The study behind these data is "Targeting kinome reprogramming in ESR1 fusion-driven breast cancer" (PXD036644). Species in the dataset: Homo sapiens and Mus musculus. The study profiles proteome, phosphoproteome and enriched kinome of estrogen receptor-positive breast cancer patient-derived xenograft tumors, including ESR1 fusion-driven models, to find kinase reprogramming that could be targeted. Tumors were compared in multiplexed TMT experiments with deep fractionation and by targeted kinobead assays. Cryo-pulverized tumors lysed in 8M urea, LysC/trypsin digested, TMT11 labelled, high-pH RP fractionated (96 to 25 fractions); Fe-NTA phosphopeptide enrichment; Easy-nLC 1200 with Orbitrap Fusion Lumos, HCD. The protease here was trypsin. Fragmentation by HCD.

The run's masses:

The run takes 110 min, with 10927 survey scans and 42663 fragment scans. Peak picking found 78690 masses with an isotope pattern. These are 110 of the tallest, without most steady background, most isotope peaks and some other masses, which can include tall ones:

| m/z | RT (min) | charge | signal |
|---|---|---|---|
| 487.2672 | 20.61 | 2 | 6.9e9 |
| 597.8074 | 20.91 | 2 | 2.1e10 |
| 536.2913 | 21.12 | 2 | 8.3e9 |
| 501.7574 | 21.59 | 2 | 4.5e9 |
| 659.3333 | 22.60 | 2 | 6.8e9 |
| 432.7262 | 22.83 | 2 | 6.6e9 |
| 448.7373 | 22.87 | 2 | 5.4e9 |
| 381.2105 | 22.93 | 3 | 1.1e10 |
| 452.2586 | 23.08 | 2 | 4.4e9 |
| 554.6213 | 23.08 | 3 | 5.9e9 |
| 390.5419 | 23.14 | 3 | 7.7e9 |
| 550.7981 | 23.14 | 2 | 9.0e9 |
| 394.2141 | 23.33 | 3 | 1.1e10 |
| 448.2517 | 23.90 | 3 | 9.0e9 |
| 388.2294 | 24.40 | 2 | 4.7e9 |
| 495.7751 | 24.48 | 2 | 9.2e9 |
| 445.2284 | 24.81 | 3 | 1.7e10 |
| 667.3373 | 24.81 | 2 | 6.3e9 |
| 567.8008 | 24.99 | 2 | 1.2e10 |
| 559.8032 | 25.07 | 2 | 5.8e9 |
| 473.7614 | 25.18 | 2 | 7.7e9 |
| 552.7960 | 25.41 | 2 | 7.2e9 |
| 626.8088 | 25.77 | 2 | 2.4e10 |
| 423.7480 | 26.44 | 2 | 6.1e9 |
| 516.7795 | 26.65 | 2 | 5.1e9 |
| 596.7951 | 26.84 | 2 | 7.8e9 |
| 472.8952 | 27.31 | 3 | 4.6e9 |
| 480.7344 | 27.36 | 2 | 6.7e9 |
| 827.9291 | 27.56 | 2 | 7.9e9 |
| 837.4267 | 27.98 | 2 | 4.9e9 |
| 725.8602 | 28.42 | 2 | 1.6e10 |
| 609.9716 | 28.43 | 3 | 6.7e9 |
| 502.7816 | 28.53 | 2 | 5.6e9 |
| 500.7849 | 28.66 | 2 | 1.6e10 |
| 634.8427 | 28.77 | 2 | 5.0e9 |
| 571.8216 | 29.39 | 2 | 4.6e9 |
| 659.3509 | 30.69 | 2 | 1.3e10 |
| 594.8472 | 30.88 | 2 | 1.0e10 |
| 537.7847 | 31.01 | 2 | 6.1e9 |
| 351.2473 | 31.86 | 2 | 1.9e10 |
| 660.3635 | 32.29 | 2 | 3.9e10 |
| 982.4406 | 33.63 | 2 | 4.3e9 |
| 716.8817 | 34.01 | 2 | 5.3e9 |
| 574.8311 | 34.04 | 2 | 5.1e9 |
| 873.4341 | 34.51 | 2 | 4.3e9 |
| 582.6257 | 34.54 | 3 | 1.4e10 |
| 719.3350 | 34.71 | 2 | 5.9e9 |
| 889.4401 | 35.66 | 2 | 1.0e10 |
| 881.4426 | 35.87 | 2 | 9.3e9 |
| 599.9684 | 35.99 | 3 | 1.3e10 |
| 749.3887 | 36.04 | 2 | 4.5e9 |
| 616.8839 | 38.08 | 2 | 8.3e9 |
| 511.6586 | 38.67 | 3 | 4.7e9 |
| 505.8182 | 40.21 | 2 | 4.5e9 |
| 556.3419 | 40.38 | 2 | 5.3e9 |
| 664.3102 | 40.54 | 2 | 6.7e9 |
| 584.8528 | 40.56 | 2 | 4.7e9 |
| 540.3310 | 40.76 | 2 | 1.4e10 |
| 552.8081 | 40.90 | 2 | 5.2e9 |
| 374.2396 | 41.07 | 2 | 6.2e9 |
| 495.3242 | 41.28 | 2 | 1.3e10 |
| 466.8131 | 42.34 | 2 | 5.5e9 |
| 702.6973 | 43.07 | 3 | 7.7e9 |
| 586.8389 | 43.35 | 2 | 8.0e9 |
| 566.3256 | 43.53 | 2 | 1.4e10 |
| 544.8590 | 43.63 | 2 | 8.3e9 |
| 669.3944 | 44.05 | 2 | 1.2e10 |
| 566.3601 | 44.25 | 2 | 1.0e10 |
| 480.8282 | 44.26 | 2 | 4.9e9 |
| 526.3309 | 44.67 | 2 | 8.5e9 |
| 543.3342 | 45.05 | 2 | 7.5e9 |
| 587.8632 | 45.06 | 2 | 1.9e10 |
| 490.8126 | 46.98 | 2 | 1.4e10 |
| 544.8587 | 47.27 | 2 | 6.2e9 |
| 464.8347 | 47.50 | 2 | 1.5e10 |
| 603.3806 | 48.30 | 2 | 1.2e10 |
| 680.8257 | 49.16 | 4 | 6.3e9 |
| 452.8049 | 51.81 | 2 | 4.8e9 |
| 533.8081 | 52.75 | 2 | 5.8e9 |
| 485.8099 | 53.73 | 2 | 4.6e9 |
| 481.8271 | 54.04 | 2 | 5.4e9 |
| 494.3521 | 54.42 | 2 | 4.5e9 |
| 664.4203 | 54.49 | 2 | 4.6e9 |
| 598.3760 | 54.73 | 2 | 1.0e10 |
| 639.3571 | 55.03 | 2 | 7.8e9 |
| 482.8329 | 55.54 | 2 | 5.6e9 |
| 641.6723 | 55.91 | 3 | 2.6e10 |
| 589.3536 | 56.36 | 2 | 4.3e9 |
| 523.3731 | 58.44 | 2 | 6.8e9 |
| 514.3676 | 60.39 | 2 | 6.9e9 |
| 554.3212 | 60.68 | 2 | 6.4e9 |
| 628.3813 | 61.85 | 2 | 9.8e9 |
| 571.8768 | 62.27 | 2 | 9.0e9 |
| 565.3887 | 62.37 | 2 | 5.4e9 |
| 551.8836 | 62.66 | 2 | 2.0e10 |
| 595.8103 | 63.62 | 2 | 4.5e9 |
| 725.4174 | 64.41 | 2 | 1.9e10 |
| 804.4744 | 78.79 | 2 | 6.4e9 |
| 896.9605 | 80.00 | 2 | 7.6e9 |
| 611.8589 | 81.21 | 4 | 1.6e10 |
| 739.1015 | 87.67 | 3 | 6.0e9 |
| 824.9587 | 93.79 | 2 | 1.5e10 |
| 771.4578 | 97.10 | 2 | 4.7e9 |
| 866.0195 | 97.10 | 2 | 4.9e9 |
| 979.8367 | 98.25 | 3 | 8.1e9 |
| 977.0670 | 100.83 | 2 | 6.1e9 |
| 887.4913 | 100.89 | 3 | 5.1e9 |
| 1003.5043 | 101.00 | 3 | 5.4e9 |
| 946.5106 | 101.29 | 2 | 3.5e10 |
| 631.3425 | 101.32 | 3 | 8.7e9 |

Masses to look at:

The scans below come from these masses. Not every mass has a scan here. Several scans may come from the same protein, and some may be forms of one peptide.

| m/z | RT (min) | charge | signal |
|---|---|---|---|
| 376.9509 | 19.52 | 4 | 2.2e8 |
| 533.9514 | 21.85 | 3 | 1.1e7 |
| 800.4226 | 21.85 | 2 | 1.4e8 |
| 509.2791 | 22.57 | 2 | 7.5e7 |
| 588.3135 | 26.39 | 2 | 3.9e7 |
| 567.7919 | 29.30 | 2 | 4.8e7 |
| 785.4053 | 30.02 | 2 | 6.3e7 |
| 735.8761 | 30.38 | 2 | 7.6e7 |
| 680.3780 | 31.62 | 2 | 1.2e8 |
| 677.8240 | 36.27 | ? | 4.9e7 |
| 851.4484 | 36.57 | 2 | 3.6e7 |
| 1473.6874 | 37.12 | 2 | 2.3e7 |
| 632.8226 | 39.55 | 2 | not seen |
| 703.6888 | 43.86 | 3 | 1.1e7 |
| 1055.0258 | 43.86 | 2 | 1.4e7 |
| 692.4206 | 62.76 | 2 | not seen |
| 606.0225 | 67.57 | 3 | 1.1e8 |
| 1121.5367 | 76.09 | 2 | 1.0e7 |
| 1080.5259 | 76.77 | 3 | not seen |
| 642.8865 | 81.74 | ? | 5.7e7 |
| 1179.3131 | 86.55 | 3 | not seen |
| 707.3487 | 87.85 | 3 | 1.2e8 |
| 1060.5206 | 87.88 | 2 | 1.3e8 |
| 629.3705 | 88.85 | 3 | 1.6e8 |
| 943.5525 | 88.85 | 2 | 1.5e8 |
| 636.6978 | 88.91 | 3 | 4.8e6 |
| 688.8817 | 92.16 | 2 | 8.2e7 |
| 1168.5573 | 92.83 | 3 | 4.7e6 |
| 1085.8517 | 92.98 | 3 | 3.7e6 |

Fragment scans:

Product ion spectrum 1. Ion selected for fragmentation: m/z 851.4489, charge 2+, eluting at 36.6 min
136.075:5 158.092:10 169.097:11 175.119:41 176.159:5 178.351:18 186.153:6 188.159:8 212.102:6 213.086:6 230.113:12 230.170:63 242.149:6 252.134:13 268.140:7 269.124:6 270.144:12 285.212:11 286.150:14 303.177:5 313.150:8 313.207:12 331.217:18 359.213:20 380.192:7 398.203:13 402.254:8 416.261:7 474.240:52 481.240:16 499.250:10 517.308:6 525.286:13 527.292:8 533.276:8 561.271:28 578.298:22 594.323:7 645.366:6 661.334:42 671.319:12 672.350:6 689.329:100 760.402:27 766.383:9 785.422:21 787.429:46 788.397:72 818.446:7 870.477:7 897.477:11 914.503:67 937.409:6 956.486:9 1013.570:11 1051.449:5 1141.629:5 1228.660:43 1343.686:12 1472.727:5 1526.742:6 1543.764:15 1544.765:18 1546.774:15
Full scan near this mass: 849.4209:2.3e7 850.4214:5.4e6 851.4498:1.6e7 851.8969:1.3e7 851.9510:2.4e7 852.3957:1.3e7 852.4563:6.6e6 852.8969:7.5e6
Explained peaks:
ion	m/z
y1-NH3	158.092
internal-PA	169.097
y1	175.119
internal-TQ-H2O	212.102
internal-TQ	230.113
cleaved tag	230.170
internal-LQ	242.149
internal-PAT-H2O	252.134
internal-PAT	270.144
y2-NH3	286.150
y2	303.177
a1	331.217
b1	359.213
internal-PATQ	398.203
y3	416.261
b2	474.240
internal-PATQT	499.250
y4	517.308
a3	533.276
b3	561.271
y5	645.366
a4	661.334
b4-H2O	671.319
y12++	672.350
b4	689.329
a5	760.402
b5	788.397
y8-NH3	897.477
y8	914.503
b7	956.486
y9	1013.570
y10	1141.629
y11	1228.660
y12	1343.686
Best candidate: [TMT6plex]-EDSQVPATQTLQR (prob. 99%)
Source protein: A-kinase anchor protein 12 (Akap12, Q9WTQ5, Mus musculus)

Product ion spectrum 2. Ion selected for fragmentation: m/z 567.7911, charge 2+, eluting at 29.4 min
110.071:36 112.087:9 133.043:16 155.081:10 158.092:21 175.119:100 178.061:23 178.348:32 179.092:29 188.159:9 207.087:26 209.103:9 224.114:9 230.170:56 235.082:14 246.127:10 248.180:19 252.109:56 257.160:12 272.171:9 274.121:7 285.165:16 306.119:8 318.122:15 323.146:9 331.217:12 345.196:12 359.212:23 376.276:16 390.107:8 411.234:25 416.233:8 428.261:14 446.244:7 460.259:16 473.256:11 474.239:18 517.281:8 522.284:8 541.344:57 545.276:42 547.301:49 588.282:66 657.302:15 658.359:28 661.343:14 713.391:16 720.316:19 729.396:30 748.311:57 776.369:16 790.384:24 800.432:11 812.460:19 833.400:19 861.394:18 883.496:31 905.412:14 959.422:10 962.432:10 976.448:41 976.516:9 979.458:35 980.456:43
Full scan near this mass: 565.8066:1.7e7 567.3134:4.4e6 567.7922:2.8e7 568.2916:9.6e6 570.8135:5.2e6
Explained peaks:
ion	m/z
R-NH3 immonium	112.087
C(cam) immonium	133.043
y1-NH3	158.092
y1	175.119
cleaved tag	230.170
y2-NH3	318.122
b1	345.196
a2	446.244
b2	474.239
a3	517.281
b3	545.276
b4	658.359
y6	661.343
b5	729.396
y7	790.384
b6	800.432
Best candidate: [TMT6plex]-DEAIAAC[Carbamidomethyl]R (prob. 95%)
Source protein: Methionine aminopeptidase 1D, mitochondrial (METAP1D, Q6UB28)

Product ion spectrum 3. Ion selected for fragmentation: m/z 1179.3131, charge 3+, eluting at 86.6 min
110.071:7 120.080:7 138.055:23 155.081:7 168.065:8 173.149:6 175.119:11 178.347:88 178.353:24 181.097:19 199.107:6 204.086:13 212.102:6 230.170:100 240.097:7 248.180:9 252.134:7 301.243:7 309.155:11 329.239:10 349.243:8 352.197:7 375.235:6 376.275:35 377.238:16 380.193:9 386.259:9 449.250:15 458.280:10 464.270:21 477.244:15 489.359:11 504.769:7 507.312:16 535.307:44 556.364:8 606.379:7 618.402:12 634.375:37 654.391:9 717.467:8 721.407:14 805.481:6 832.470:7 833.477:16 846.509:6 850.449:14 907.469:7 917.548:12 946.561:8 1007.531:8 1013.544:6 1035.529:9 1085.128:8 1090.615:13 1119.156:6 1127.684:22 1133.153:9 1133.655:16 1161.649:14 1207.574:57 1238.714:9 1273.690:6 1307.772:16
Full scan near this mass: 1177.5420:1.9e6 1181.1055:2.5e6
Explained peaks:
ion	m/z
F immonium	120.080
internal-PGG	212.102
cleaved tag	230.170
internal-PPG	252.134
internal-PPGG	309.155
a1	349.243
y1	376.275
b1	377.238
b2	464.270
y2	489.359
a3	507.312
b3	535.307
a4	606.379
y3	618.402
b4	634.375
y4	717.467
b5	721.407
y5	846.509
b6	850.449
b7	907.469
y6	917.548
a8	1007.531
b8	1035.529
y8	1127.684
b10	1207.574
Best candidate: [TMT6plex]-FSAVSEGQGDPPGGLAPTVLAPMPLAEVELK[TMT6plex] (prob. 90%)
Source protein: GRIP1-associated protein 1 (GRIPAP1, Q4V328)

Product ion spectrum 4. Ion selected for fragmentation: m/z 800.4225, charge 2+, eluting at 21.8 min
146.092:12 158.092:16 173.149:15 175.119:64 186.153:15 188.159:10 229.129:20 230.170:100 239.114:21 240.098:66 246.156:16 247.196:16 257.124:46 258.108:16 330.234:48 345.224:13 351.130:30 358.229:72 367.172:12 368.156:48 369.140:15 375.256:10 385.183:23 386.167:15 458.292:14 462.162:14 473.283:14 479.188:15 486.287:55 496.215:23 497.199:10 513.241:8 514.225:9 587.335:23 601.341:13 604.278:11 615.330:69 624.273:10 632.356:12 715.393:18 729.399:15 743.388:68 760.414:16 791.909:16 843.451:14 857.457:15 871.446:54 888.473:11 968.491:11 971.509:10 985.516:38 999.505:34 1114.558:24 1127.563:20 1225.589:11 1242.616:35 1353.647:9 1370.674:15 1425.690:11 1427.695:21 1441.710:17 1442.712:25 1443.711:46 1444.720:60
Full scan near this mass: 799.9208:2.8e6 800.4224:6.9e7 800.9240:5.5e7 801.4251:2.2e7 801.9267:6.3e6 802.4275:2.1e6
Explained peaks:
ion	m/z
y1-NH3	158.092
y1	175.119
y2-NH3	229.129
cleaved tag	230.170
internal-QE-H2O	240.098
y2	246.156
internal-QQ	257.124
internal-QE	258.108
a1	330.234
y3	345.224
b1	358.229
internal-QEQ-H2O	368.156
internal-QQQ	385.183
internal-QEQ	386.167
a2	458.292
y4	473.283
b2	486.287
internal-QQQQ	513.241
internal-QEQQ	514.225
a3	587.335
y5	601.341
b3	615.330
a4	715.393
y6	729.399
b4	743.388
precursor-NH3++	791.909
a5	843.451
y7	857.457
b5	871.446
y8-NH3	968.491
a6	971.509
y8	985.516
b6	999.505
y9	1114.558
b7	1127.563
y10-NH3	1225.589
y10	1242.616
Best candidate: [TMT6plex]-QQEQQQQQVAR (prob. 99%)
Source protein: Golgi integral membrane protein 4 (GOLIM4, O00461)

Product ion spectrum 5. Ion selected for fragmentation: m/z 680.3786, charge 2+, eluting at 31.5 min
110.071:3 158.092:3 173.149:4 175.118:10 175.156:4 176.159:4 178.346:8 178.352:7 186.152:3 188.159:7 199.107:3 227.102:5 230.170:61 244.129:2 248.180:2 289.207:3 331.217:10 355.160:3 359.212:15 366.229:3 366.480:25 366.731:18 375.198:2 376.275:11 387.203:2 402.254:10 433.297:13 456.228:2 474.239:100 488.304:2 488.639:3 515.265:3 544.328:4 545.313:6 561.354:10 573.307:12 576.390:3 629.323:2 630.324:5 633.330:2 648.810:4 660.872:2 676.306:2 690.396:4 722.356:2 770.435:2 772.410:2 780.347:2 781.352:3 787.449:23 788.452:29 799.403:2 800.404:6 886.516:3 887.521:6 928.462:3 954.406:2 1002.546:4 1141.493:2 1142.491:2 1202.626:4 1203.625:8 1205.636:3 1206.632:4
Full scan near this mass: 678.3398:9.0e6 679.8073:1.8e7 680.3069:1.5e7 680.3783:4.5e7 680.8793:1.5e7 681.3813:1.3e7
Explained peaks:
ion	m/z
internal-PE-CO	199.107
internal-PE	227.102
cleaved tag	230.170
a1	331.217
internal-PEQ	355.160
b1	359.212
y1	376.275
y2	433.297
b2-H2O	456.228
b2	474.239
y3-NH3	544.328
a3	545.313
y3	561.354
b3	573.307
y4	690.396
y5	787.449
b5	799.403
y6	886.516
Best candidate: [TMT6plex]-EDVPEQGK[TMT6plex] (prob. 99%)
Source protein: Putative E3 ubiquitin-protein ligase UBR7 (UBR7, Q8N806)

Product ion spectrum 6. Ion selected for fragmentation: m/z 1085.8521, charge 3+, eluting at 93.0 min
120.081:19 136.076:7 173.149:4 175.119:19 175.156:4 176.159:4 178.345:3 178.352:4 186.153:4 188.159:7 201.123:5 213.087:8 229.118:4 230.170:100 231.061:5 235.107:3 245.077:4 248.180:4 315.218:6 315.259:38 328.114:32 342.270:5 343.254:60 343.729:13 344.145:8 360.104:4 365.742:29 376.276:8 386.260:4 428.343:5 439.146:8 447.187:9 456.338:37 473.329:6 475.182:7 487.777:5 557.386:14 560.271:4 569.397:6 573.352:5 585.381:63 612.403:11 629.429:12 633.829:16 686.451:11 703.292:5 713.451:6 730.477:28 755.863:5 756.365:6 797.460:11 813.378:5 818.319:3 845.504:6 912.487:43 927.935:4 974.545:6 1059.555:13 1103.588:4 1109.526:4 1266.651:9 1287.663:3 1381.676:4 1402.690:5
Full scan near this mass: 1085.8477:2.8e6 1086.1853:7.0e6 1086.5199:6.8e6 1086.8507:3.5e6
Explained peaks:
ion	m/z
F immonium	120.081
Y immonium	136.076
y1	175.119
internal-LD-CO	201.123
internal-PD	213.087
internal-LD	229.118
cleaved tag	230.170
internal-DD	231.061
internal-DE	245.077
y3++	315.218
a1	315.259
internal-PDD	328.114
b1	343.254
internal-LDD	344.145
internal-DDE	360.104
y4++	365.742
a2	428.343
b2	456.338
internal-PDDF	475.182
y6++	487.777
a3	557.386
b3	585.381
y3-NH3	612.403
y3	629.429
y8++	633.829
internal-PDDFLD	703.292
y4-NH3	713.451
y4	730.477
y10++	755.863
y10++ M+1	756.365
b5	797.460
y11++	813.378
y5	845.504
b6	912.487
y6	974.545
b7	1059.555
y7	1103.588
y8	1266.651
b9	1287.663
y9	1381.676
b10	1402.690
Best candidate: [TMT6plex]-ILEPDDFLDDLDDEDYEEDTPK[TMT6plex]R (prob. 65%); alternatively [TMT6plex]-IIEPDDFLDDLDDEDYEEDTPK[TMT6plex]R (prob. 35%)
Source protein: Zinc finger protein ubi-d4 (DPF2, Q92785)

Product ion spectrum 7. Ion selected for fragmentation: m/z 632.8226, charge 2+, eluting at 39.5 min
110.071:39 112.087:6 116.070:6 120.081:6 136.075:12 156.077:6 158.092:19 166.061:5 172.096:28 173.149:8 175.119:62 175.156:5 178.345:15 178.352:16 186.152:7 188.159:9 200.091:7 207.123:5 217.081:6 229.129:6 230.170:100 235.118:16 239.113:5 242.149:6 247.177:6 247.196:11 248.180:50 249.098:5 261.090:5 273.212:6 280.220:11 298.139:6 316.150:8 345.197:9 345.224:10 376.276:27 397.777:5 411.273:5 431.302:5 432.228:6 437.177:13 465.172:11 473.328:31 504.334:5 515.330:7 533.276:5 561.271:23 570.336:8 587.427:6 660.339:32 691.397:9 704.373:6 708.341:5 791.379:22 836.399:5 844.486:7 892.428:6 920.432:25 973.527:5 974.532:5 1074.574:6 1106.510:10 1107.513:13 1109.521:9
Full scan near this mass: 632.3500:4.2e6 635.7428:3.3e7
Explained peaks:
ion	m/z
R-NH3 immonium	112.087
y1-NH3	158.092
y1	175.119
y2-NH3	229.129
cleaved tag	230.170
internal-SEV-H2O	298.139
internal-SEV	316.150
b1	345.197
y3	345.224
b2	432.228
a3	533.276
b3	561.271
b4	660.339
y6	704.373
b5	791.379
Best candidate: [TMT6plex]-DSEVMEVAR (prob. 99%)
Source protein: A-kinase anchor protein 12 (Akap12, Q9WTQ5, Mus musculus)
Another precursor seems to contribute: [TMT6plex]-K[TMT6plex]PHTESLELQVR (3+, m/z 632.37): y4 515.330, y7 844.486, y8 973.527, y9 1074.574

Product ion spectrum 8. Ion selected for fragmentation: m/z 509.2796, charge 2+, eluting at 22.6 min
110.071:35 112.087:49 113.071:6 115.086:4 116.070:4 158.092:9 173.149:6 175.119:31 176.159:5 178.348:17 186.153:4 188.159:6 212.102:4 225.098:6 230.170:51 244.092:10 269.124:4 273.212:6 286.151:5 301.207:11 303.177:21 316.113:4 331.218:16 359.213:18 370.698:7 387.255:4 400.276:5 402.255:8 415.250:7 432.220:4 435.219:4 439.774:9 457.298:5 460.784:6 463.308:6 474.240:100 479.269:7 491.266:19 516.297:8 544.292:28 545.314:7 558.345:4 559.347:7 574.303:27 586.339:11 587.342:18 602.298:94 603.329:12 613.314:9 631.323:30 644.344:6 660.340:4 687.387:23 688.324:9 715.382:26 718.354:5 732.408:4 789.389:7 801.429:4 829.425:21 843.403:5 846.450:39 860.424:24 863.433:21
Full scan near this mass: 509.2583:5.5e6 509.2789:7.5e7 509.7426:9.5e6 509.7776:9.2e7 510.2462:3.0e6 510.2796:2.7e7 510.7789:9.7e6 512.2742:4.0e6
Explained peaks:
ion	m/z
R-NH3 immonium	112.087
y1-NH3	158.092
y1	175.119
cleaved tag	230.170
a1	273.212
y2-NH3	286.151
b1	301.207
y2	303.177
b2	400.276
y3	432.220
b3	457.298
a4	558.345
b4	586.339
a5	687.387
b5	715.382
Best candidate: [TMT6plex]-AVGEEQR (prob. 90%)
Source protein: A-kinase anchor protein 12 (Akap12, Q9WTQ5, Mus musculus)

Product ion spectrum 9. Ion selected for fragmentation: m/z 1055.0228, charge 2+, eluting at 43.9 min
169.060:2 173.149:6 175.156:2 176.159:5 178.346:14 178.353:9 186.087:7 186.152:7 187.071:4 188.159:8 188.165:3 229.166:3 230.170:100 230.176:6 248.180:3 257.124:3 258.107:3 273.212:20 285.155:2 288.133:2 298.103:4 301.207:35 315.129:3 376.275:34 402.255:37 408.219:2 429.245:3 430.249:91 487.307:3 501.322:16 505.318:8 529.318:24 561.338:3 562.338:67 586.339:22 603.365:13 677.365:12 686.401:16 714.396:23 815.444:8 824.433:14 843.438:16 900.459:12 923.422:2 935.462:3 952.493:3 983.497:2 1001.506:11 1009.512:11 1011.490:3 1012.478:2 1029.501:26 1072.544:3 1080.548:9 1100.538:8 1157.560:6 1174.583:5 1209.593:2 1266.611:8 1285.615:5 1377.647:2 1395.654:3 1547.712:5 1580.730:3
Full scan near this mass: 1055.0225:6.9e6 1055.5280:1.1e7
Explained peaks:
ion	m/z
internal-EG-H2O	169.060
internal-GQ	186.087
internal-EG	187.071
cleaved tag	230.170
internal-AGQ	257.124
internal-QE	258.107
a1	273.212
internal-VGQ	285.155
b1	301.207
internal-GQE	315.129
y1	376.275
a2	402.255
b2	430.249
y2-H2O	487.307
a3	501.322
y2	505.318
b3	529.318
y3	562.338
b4	586.339
y4	677.365
a5	686.401
b5	714.396
a6	815.444
y5	824.433
b6	843.438
b7	900.459
y6-NH3	935.462
y6	952.493
a8	1001.506
y7	1009.512
b8-H2O	1011.490
b8-NH3	1012.478
b8	1029.501
a9	1072.544
y8	1080.548
b9	1100.538
b10	1157.560
y9	1209.593
y10	1266.611
b11	1285.615
y11-H2O	1377.647
y11	1395.654
b13	1547.712
y13	1580.730
Best candidate: [TMT6plex]-AEVGQEGEAGQFDGEK[TMT6plex] (prob. 99%)
Source protein: A-kinase anchor protein 12 (Akap12, Q9WTQ5, Mus musculus)

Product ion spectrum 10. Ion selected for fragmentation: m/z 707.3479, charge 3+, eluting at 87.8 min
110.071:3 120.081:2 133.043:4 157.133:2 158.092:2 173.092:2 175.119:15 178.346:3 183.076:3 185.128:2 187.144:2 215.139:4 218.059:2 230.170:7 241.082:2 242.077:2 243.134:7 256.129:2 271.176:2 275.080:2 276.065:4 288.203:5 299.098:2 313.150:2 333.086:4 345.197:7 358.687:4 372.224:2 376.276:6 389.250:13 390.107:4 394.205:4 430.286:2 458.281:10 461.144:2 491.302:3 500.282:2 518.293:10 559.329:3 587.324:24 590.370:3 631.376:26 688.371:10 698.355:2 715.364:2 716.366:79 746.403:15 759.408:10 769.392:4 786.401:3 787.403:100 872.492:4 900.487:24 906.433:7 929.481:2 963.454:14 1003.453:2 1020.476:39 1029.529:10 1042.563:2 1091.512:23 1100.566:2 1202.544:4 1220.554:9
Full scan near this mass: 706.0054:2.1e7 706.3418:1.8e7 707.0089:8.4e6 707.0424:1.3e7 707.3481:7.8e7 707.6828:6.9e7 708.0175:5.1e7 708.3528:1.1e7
Explained peaks:
ion	m/z
C(cam) immonium	133.043
internal-AL-CO	157.133
y1-NH3	158.092
y1	175.119
internal-AL	185.128
internal-TL-CO	187.144
internal-TL	215.139
internal-GC[Carbamidomethyl]	218.059
cleaved tag	230.170
internal-LE	243.134
y2-NH3	271.176
internal-GGC[Carbamidomethyl]	275.080
internal-C[Carbamidomethyl]D	276.065
y2	288.203
internal-GC[Carbamidomethyl]D	333.086
b1	345.197
y3-NH3	372.224
y3	389.250
internal-GGC[Carbamidomethyl]D	390.107
a2	430.286
b2	458.281
y4-H2O	500.282
y4	518.293
a3	559.329
b3	587.324
y5	631.376
a4	688.371
b4-H2O	698.355
b4	716.366
y6	746.403
a5	759.408
b5-H2O	769.392
b5	787.403
a6	872.492
b6	900.487
y7	906.433
y8	963.454
y9-NH3	1003.453
y9	1020.476
b7	1029.529
y10	1091.512
b8	1100.566
y11-H2O	1202.544
y11	1220.554
Best candidate: [TMT6plex]-DLEEALEAGGC[Carbamidomethyl]DLETLR (prob. 99%)
Source protein: TBC1 domain family member 23 (TBC1D23, Q9NUY8)

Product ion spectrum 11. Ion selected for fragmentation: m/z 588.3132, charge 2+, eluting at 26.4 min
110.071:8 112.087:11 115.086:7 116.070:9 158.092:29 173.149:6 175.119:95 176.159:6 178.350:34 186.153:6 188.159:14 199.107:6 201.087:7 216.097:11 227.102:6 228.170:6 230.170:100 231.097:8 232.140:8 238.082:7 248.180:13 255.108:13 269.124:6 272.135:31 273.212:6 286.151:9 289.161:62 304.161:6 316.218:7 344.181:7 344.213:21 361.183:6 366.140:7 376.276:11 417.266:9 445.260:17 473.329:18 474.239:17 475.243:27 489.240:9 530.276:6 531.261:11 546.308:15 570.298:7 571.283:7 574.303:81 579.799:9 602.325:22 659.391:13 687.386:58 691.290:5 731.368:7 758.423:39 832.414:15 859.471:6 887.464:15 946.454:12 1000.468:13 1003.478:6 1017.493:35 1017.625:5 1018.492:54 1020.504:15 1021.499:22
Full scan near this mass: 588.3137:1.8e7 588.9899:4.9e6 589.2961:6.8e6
Explained peaks:
ion	m/z
R-NH3 immonium	112.087
y1-NH3	158.092
y1	175.119
internal-AE	201.087
cleaved tag	230.170
internal-TE	231.097
y2-NH3	272.135
y2	289.161
a1	316.218
internal-TEL	344.181
b1	344.213
a2	417.266
b2	445.260
y4	489.240
a3	546.308
b3	574.303
precursor-NH3++	579.799
y5	602.325
a4	659.391
b4	687.386
y6	731.368
b5	758.423
y7	832.414
a6	859.471
b6	887.464
Best candidate: [TMT6plex]-NTELAENR (prob. 99%)
Source protein: Protein TANC1 (TANC1, Q9C0D5)

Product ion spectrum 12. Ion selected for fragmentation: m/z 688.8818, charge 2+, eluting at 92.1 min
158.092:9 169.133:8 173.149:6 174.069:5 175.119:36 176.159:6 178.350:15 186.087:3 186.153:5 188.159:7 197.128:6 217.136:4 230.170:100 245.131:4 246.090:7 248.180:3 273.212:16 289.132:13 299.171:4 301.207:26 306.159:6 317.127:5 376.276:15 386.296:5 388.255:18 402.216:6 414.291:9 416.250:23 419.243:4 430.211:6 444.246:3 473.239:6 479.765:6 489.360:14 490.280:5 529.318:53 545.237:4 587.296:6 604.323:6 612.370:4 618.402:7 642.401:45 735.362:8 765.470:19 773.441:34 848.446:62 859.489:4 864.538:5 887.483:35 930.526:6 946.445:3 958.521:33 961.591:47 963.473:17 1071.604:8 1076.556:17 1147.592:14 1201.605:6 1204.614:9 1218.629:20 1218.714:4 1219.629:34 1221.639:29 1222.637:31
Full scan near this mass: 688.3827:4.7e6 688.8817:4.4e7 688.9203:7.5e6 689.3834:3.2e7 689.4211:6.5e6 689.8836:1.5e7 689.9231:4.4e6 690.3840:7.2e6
Explained peaks:
ion	m/z
y1-NH3	158.092
y1	175.119
internal-NA	186.087
internal-LM-CO	217.136
cleaved tag	230.170
internal-LM	245.131
internal-MN	246.090
a1	273.212
y2-NH3	289.132
internal-NAL	299.171
b1	301.207
y2	306.159
internal-MNA	317.127
a2	386.296
y3-NH3	402.216
b2	414.291
y3	419.243
internal-LMNA	430.211
y8-H2O++	473.239
y4	490.280
b3	529.318
y5-NH3	587.296
y5	604.323
b4	642.401
y6	735.362
b5	773.441
y7	848.446
a6	859.489
b6	887.483
a7	930.526
y8-NH3	946.445
b7	958.521
y8	963.473
b8	1071.604
y9	1076.556
Best candidate: [TMT6plex]-AIDLMNALMR (prob. 99%)
Source protein: Spermatid perinuclear RNA-binding protein (STRBP, Q96SI9)

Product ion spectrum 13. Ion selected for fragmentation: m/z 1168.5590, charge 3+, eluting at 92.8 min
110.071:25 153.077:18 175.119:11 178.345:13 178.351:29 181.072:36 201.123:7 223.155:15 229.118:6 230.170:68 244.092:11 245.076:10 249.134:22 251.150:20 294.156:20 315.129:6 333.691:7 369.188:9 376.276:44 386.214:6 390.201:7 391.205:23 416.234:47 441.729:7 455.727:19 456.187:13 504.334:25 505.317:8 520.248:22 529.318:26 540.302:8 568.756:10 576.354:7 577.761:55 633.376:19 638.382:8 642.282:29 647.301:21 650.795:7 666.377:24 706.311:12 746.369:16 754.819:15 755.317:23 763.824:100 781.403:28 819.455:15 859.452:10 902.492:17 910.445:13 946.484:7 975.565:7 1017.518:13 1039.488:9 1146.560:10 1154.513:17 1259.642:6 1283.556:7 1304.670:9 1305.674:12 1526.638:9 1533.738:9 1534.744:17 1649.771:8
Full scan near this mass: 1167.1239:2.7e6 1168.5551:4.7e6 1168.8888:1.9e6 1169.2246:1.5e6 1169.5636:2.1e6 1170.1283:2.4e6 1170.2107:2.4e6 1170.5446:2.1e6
Explained peaks:
ion	m/z
H immonium	110.071
internal-DL-CO	201.123
internal-LH-CO	223.155
internal-DL	229.118
cleaved tag	230.170
internal-QD	244.092
internal-DE	245.076
internal-LH	251.150
internal-AQD	315.129
b4++	333.691
y1	376.276
b5++	391.205
b2	416.234
b6++	455.727
y2	504.334
b7++	520.248
b3	529.318
b8-H2O++	568.756
b8++	577.761
y3	633.376
a4	638.382
b9++	642.282
b4	666.377
b10++	706.311
b11-H2O++	754.819
b11-NH3++	755.317
b11++	763.824
b5	781.403
y4	819.455
y5-CH4SO	902.492
b6	910.445
y6-CH4SO	1017.518
b7	1039.488
y7-CH4SO	1146.560
b8	1154.513
y8-CH4SO	1259.642
b9	1283.556
b11	1526.638
Best candidate: [TMT6plex]-ADLHDEEDEQDILLAQDLEDM[Oxidation]WEQK[TMT6plex] via the M+1 peak (prob. 98%)
Source protein: Large ribosomal subunit protein mL46 (MRPL46, Q9H2W6)

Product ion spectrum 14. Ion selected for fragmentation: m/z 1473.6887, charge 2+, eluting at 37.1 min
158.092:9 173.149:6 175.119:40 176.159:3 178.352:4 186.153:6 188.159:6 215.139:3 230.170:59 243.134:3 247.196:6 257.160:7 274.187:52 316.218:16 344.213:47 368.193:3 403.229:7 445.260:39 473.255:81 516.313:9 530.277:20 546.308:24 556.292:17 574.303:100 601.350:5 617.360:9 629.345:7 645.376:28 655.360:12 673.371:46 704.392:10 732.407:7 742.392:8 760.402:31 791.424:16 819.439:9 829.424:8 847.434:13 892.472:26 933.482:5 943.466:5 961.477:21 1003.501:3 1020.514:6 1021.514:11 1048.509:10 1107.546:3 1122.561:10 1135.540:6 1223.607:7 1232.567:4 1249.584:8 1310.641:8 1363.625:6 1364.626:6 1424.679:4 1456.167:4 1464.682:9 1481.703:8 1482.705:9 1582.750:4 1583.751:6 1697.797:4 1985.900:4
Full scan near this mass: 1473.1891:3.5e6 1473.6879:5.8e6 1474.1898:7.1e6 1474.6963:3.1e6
Explained peaks:
ion	m/z
y1-NH3	158.092
y1	175.119
internal-TL	215.139
cleaved tag	230.170
internal-LE	243.134
y2-NH3	257.160
y2	274.187
a1	316.218
b1	344.213
y3	403.229
a2	445.260
b2	473.255
y4	516.313
a3	546.308
b3-H2O	556.292
b3	574.303
y5	617.360
a4	645.376
b4-H2O	655.360
b4	673.371
y6	704.392
a5	732.407
b5-H2O	742.392
b5	760.402
y7	791.424
a6	819.439
b6-H2O	829.424
b6	847.434
y8	892.472
a7	933.482
b7-H2O	943.466
b7	961.477
y9-H2O	1003.501
a8	1020.514
y9	1021.514
b8	1048.509
a9	1107.546
y10	1122.561
b9	1135.540
y11	1223.607
b10-NH3	1232.567
b10	1249.584
y12	1310.641
b11	1363.625
b11 M+1	1364.626
y13	1424.679
b12	1464.682
y14	1481.703
y14 M+1	1482.705
y15	1582.750
y15 M+1	1583.751
Best candidate: [TMT6plex]-NETVSSNSSNNTGNSTTETSSTLEVR via the M+1 peak (prob. 98%)
Source protein: Spermatid perinuclear RNA-binding protein (STRBP, Q96SI9)

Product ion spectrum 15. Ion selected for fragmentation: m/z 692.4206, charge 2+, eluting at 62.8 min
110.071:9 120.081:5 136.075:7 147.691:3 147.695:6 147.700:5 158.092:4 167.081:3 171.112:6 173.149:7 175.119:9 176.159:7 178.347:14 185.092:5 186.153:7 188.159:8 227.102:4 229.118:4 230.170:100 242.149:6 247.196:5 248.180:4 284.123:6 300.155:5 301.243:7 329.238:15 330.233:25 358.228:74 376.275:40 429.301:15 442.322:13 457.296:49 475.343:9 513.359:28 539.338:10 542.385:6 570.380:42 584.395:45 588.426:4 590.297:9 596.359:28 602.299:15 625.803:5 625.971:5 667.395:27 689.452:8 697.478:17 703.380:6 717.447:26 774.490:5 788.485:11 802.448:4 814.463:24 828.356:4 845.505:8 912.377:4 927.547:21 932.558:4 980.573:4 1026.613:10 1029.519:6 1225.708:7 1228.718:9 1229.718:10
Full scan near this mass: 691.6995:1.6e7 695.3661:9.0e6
Explained peaks:
ion	m/z
F immonium	120.081
Y immonium	136.075
cleaved tag	230.170
a1	330.233
b1	358.228
y1	376.275
a2	429.301
b2	457.296
y2	539.338
a3	542.385
b3	570.380
y3	596.359
y4	667.395
a4	689.452
b4	717.447
b5	788.485
y5	814.463
b6	845.505
y6	927.547
y7	1026.613
Best candidate: [TMT6plex]-QVLFAGYK[TMT6plex] (prob. 99%)
Source protein: DNA-directed RNA polymerase II subunit RPB11-b2 (POLR2J3, Q9H1A7) (or a close relative)

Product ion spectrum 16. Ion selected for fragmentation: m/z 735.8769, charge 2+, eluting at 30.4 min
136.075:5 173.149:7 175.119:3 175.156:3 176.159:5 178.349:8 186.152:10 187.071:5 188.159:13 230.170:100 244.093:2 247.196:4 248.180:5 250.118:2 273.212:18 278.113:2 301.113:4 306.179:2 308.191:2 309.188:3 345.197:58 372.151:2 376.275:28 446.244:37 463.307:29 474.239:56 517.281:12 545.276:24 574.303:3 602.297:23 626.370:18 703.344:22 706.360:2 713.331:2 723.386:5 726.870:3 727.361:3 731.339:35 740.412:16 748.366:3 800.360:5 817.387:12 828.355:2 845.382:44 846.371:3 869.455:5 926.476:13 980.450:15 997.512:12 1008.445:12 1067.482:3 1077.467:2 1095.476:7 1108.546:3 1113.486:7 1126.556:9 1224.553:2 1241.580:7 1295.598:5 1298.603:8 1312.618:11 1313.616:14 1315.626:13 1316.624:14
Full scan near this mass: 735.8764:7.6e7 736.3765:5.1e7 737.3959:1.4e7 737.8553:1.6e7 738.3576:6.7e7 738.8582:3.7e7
Explained peaks:
ion	m/z
Y immonium	136.075
internal-GE	187.071
cleaved tag	230.170
internal-EN	244.093
internal-NY-CO	250.118
internal-NY	278.113
internal-GEN	301.113
b1	345.197
internal-AGEN	372.151
y1	376.275
a2	446.244
y2	463.307
b2	474.239
a3	517.281
b3	545.276
a4	574.303
b4	602.297
y3	626.370
a5	703.344
b5-H2O	713.331
y4-NH3	723.386
precursor-H2O++	726.870
precursor-NH3++	727.361
b5	731.339
y4	740.412
a6	817.387
b6-NH3	828.355
b6	845.382
y5	869.455
y6	926.476
a7	980.450
y7	997.512
b7	1008.445
a8	1067.482
b8-H2O	1077.467
b8	1095.476
y8-H2O	1108.546
y8	1126.556
Best candidate: [TMT6plex]-DEAGENYSK[TMT6plex] (prob. 99%)
Source protein: Spermatid perinuclear RNA-binding protein (STRBP, Q96SI9)

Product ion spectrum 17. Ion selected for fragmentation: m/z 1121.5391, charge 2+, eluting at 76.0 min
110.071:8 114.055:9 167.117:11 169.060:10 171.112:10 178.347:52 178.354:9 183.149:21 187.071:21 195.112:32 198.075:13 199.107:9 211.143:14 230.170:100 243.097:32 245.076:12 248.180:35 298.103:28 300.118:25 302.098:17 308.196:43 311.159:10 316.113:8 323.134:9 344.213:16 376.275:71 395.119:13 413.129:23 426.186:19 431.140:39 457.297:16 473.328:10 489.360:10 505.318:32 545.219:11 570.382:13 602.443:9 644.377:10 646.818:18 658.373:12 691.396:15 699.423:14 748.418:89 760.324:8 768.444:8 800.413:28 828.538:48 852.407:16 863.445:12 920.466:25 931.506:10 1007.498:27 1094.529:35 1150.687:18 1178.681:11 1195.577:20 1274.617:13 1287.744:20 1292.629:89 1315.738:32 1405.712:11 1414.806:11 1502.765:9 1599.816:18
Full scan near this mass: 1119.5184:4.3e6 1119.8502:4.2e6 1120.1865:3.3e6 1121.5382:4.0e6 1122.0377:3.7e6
Explained peaks:
ion	m/z
b1	114.055
cleaved tag	230.170
b2	243.097
internal-EGE-H2O	298.103
b3	300.118
internal-GED	302.098
internal-PPL	308.196
internal-EGE	316.113
y1	376.275
internal-EGED	431.140
y2	505.318
internal-PTSSGD	545.219
y10++	646.818
y3	691.396
y4	748.418
y13++	800.413
y5	863.445
y6	920.466
y7	1007.498
y8	1094.529
y9	1195.577
y10-H2O	1274.617
y10	1292.629
y11	1405.712
y12	1502.765
y13	1599.816
Best candidate: [Acetyl]-AEGEDVPPLPTSSGDGWEK[TMT6plex] (prob. 99%)
Source protein: TBC1 domain family member 23 (TBC1D23, Q9NUY8)

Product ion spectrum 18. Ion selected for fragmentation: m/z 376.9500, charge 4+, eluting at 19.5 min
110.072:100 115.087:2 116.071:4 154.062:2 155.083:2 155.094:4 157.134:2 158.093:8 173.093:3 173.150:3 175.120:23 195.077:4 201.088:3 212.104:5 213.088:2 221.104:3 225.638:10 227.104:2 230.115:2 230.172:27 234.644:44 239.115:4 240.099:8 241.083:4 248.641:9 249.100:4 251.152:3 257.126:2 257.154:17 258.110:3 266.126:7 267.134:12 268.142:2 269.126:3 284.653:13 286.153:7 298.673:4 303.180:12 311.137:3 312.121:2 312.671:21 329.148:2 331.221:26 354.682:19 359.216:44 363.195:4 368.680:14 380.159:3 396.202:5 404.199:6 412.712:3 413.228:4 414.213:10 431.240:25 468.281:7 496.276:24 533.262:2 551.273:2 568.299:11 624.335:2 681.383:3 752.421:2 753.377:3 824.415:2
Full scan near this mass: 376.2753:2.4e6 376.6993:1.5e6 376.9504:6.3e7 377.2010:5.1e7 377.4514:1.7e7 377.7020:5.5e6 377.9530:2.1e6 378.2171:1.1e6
Explained peaks:
ion	m/z
H immonium	110.072
y1-NH3	158.093
internal-EA-CO	173.093
y1	175.120
internal-EA	201.088
internal-QE-CO	230.115
cleaved tag	230.172
internal-QE-H2O	240.099
b2++	248.641
internal-LH	251.152
internal-QQ	257.126
internal-QE	258.110
internal-HQ	266.126
y4++	284.653
y2-NH3	286.153
y2	303.180
internal-QEA-H2O	311.137
b3++	312.671
internal-QEA	329.148
a1	331.221
b1	359.216
b4-NH3++	368.680
b5-NH3++	404.199
b5++	412.712
y3-H2O	413.228
y3-NH3	414.213
y3	431.240
a2	468.281
b2	496.276
y4-NH3	551.273
y4	568.299
b3	624.335
y5	681.383
y6	752.421
b4	753.377
b5	824.415
Best candidate: [TMT6plex]-EHQEALHQQR (prob. 99%)
Source protein: Golgi integral membrane protein 4 (GOLIM4, O00461)

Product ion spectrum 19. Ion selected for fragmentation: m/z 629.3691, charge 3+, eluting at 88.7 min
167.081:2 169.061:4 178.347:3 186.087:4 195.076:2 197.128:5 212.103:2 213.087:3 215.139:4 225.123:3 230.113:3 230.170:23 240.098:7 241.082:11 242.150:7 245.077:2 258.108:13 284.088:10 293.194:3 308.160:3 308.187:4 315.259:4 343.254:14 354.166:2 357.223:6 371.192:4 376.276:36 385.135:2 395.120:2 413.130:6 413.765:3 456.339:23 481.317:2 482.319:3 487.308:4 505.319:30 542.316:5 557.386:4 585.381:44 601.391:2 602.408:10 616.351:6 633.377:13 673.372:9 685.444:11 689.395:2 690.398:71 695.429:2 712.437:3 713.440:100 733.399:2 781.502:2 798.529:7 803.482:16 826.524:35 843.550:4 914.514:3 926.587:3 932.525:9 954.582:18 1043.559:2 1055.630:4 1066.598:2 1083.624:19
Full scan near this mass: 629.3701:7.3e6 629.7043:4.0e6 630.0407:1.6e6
Explained peaks:
ion	m/z
internal-GQ	186.087
internal-EQ-CO	230.113
cleaved tag	230.170
internal-EQ-H2O	240.098
internal-QL	242.150
internal-EQ	258.108
y3-H2O++	308.187
a1	315.259
b1	343.254
internal-LEQ	371.192
y1	376.276
b2	456.339
y2-H2O	487.308
y2	505.319
a3	557.386
b3	585.381
y3-NH3	616.351
y3	633.377
y4-NH3	673.372
a4	685.444
y4	690.398
b4-H2O	695.429
b4	713.440
a5	798.529
y5	803.482
b5	826.524
y6-H2O	914.514
a6	926.587
y6	932.525
b6	954.582
y7-NH3	1043.559
a7	1055.630
b7-NH3	1066.598
b7	1083.624
Best candidate: [TMT6plex]-LLEQLQEIGQEK[TMT6plex] (prob. 99%)
Source protein: GRIP1-associated protein 1 (GRIPAP1, Q4V328)

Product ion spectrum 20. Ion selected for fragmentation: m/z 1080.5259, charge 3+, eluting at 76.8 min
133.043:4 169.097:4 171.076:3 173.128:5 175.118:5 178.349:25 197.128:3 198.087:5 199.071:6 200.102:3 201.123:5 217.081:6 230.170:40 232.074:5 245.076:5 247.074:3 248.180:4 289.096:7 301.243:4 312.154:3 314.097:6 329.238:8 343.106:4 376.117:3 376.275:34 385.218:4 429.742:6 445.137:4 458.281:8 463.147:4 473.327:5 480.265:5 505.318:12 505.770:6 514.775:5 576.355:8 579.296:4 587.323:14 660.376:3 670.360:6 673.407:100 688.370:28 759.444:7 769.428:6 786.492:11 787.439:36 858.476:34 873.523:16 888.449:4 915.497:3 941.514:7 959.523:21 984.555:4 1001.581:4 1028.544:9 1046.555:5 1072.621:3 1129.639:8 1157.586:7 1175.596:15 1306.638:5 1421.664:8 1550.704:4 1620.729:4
Explained peaks:
ion	m/z
C(cam) immonium	133.043
internal-PA	169.097
internal-TV-CO	173.128
internal-SE-H2O	199.071
internal-AQ	200.102
internal-TV	201.123
internal-SE	217.081
cleaved tag	230.170
internal-C[Carbamidomethyl]A	232.074
internal-DE	245.076
internal-MD	247.074
internal-C[Carbamidomethyl]AG	289.096
a1	301.243
b1	329.238
internal-EMD	376.117
y1	376.275
b2	458.281
internal-SEMD	463.147
y2	505.318
y3	576.355
b3	587.323
a4	660.376
b4-H2O	670.360
y4	673.407
b4	688.370
a5	759.444
b5-H2O	769.428
y5	786.492
b5	787.439
b6	858.476
y6	873.523
b7-H2O	941.514
b7	959.523
y7-NH3	984.555
y7	1001.581
b8-H2O	1028.544
b8	1046.555
y8	1072.621
y9	1129.639
b9-H2O	1157.586
b9	1175.596
b10	1306.638
b11	1421.664
b12	1550.704
Best candidate: [TMT6plex]-VEETVATSEMDESLEC[Carbamidomethyl]AGAQSLPAEK[TMT6plex] (prob. 99%)
Source protein: A-kinase anchor protein 12 (Akap12, Q9WTQ5, Mus musculus)

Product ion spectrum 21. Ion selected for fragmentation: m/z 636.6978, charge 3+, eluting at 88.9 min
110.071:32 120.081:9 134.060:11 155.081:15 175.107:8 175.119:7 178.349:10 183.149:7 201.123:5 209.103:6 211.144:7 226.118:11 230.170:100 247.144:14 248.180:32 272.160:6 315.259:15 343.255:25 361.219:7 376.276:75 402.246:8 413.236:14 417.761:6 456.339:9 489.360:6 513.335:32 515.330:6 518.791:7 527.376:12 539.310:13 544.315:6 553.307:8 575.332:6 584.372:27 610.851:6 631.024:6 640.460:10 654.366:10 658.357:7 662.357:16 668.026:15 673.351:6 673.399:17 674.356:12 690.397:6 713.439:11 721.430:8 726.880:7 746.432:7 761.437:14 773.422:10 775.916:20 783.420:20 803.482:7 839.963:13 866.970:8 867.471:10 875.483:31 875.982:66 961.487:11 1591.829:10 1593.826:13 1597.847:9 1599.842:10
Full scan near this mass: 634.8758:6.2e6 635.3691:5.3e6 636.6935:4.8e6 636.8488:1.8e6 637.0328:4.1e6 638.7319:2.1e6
Against scan 19, the neutral mass is about 21.99 Da heavier. Shared peaks include that scan's b1, b2, b4, y1, y4 and y5.
Explained peaks:
ion	m/z
cleaved tag	230.170
a1	315.259
b1	343.255
y1	376.276
y5++	402.246
b2	456.339
precursor-NH3+++	631.024
y9++	662.357
y4	690.397
b4	713.439
y10++	726.880
y11++	783.420
y5	803.482
Best candidate: [TMT6plex]-LLEQLQEIGQEK[TMT6plex] plus a sodium ion in place of a proton (+21.982 Da), site not determined (prob. 90%)
Source protein: GRIP1-associated protein 1 (GRIPAP1, Q4V328)

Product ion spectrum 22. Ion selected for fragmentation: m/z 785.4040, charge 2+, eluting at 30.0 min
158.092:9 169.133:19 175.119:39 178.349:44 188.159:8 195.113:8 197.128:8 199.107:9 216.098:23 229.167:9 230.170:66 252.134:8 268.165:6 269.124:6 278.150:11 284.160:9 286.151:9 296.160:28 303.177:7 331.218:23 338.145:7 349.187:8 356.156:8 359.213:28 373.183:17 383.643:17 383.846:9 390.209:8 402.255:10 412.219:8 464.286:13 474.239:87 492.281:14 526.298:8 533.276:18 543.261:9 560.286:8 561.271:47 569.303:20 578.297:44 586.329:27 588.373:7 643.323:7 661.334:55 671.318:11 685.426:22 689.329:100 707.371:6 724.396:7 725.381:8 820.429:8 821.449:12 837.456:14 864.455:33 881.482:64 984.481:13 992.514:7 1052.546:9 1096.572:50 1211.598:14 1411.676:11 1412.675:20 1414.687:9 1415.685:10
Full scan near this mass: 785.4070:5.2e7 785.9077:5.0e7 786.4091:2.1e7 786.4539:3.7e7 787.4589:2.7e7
Explained peaks:
ion	m/z
y1-NH3	158.092
internal-PV-CO	169.133
y1	175.119
internal-PP	195.113
internal-PV	197.128
internal-PT	199.107
internal-SQ	216.098
cleaved tag	230.170
internal-PPT-H2O	278.150
internal-PVS	284.160
y2-NH3	286.151
internal-PPT	296.160
y2	303.177
a1	331.218
b1	359.213
y3-NH3	373.183
y3	390.209
internal-PVSQ	412.219
b2	474.239
internal-PPTPV	492.281
a3	533.276
b3-H2O	543.261
b3	561.271
y5-NH3	569.303
y5	586.329
a4	661.334
b4-H2O	671.318
b4	689.329
y8-NH3	864.455
y8	881.482
b7	984.481
y9-NH3	992.514
y10	1096.572
y11	1211.598
Best candidate: [TMT6plex]-EDSQPPTPVSQR (prob. 99%)
Source protein: Zinc finger protein ubi-d4 (DPF2, Q92785)

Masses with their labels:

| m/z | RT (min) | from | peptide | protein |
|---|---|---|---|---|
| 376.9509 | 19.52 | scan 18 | [TMT6plex]-EHQEALHQQR | GOLIM4 |
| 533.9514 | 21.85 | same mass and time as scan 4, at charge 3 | [TMT6plex]-QQEQQQQQVAR | GOLIM4 |
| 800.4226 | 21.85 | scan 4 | [TMT6plex]-QQEQQQQQVAR | GOLIM4 |
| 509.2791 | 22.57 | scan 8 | [TMT6plex]-AVGEEQR | Akap12 |
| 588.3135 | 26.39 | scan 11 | [TMT6plex]-NTELAENR | TANC1 |
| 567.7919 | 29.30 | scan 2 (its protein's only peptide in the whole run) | [TMT6plex]-DEAIAAC[Carbamidomethyl]R | METAP1D (rests on one peptide) |
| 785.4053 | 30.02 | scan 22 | [TMT6plex]-EDSQPPTPVSQR | DPF2 |
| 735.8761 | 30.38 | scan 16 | [TMT6plex]-DEAGENYSK[TMT6plex] | STRBP |
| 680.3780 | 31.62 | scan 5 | [TMT6plex]-EDVPEQGK[TMT6plex] | UBR7 |
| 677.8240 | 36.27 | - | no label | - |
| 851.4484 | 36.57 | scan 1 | [TMT6plex]-EDSQVPATQTLQR | Akap12 |
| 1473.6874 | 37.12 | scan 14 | [TMT6plex]-NETVSSNSSNNTGNSTTETSSTLEVR via the M+1 peak | STRBP |
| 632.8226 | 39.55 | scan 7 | [TMT6plex]-DSEVMEVAR | Akap12 |
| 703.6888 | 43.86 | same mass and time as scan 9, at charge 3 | [TMT6plex]-AEVGQEGEAGQFDGEK[TMT6plex] | Akap12 |
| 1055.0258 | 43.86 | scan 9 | [TMT6plex]-AEVGQEGEAGQFDGEK[TMT6plex] | Akap12 |
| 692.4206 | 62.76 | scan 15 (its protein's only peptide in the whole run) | [TMT6plex]-QVLFAGYK[TMT6plex] | POLR2J3 (or a close relative) (rests on one peptide) |
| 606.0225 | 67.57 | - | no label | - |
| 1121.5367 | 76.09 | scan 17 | [Acetyl]-AEGEDVPPLPTSSGDGWEK[TMT6plex] | TBC1D23 |
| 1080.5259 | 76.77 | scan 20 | [TMT6plex]-VEETVATSEMDESLEC[Carbamidomethyl]AGAQSLPAEK[TMT6plex] | Akap12 |
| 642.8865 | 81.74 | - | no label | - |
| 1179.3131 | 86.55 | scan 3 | [TMT6plex]-FSAVSEGQGDPPGGLAPTVLAPMPLAEVELK[TMT6plex] | GRIPAP1 |
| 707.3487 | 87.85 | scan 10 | [TMT6plex]-DLEEALEAGGC[Carbamidomethyl]DLETLR | TBC1D23 |
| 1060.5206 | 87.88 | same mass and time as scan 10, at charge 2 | [TMT6plex]-DLEEALEAGGC[Carbamidomethyl]DLETLR | TBC1D23 |
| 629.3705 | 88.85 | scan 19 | [TMT6plex]-LLEQLQEIGQEK[TMT6plex] | GRIPAP1 |
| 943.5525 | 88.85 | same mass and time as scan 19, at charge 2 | [TMT6plex]-LLEQLQEIGQEK[TMT6plex] | GRIPAP1 |
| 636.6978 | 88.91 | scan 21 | [TMT6plex]-LLEQLQEIGQEK[TMT6plex] and a sodium ion in place of a proton (+21.982 Da), position not fixed by the fragments | GRIPAP1 |
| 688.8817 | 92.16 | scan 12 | [TMT6plex]-AIDLMNALMR | STRBP |
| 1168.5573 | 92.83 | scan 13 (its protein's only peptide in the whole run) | [TMT6plex]-ADLHDEEDEQDILLAQDLEDM[Oxidation]WEQK[TMT6plex] via the M+1 peak | MRPL46 (rests on one peptide) |
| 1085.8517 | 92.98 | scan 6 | [TMT6plex]-ILEPDDFLDDLDDEDYEEDTPK[TMT6plex]R (I or L uncertain) | DPF2 |

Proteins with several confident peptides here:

- Scans 1, 7, 8, 9 and 20: 5 peptides of A-kinase anchor protein 12 (Akap12, Q9WTQ5, Mus musculus). These scans cover residues 645-651, 1031-1043, 1227-1242, 1271-1279 and 1388-1413 of its 1684 residues.
- Scans 3, 19 and 21: 2 peptides of GRIP1-associated protein 1 (GRIPAP1, Q4V328). These scans cover residues 165-195 and 401-412 of its 841 residues.
- Scans 4 and 18: 2 peptides of Golgi integral membrane protein 4 (GOLIM4, O00461). These scans cover residues 429-438 and 446-456 of its 696 residues.
- Scans 6 and 22: 2 peptides of Zinc finger protein ubi-d4 (DPF2, Q92785). These scans cover residues 157-179 and 242-253 of its 391 residues.
- Scans 10 and 17: 2 peptides of TBC1 domain family member 23 (TBC1D23, Q9NUY8). These scans cover residues 2-37 of its 699 residues.
- Scans 12, 14 and 16: 3 peptides of Spermatid perinuclear RNA-binding protein (STRBP, Q96SI9). These scans cover residues 67-75, 385-394 and 476-501 of its 672 residues.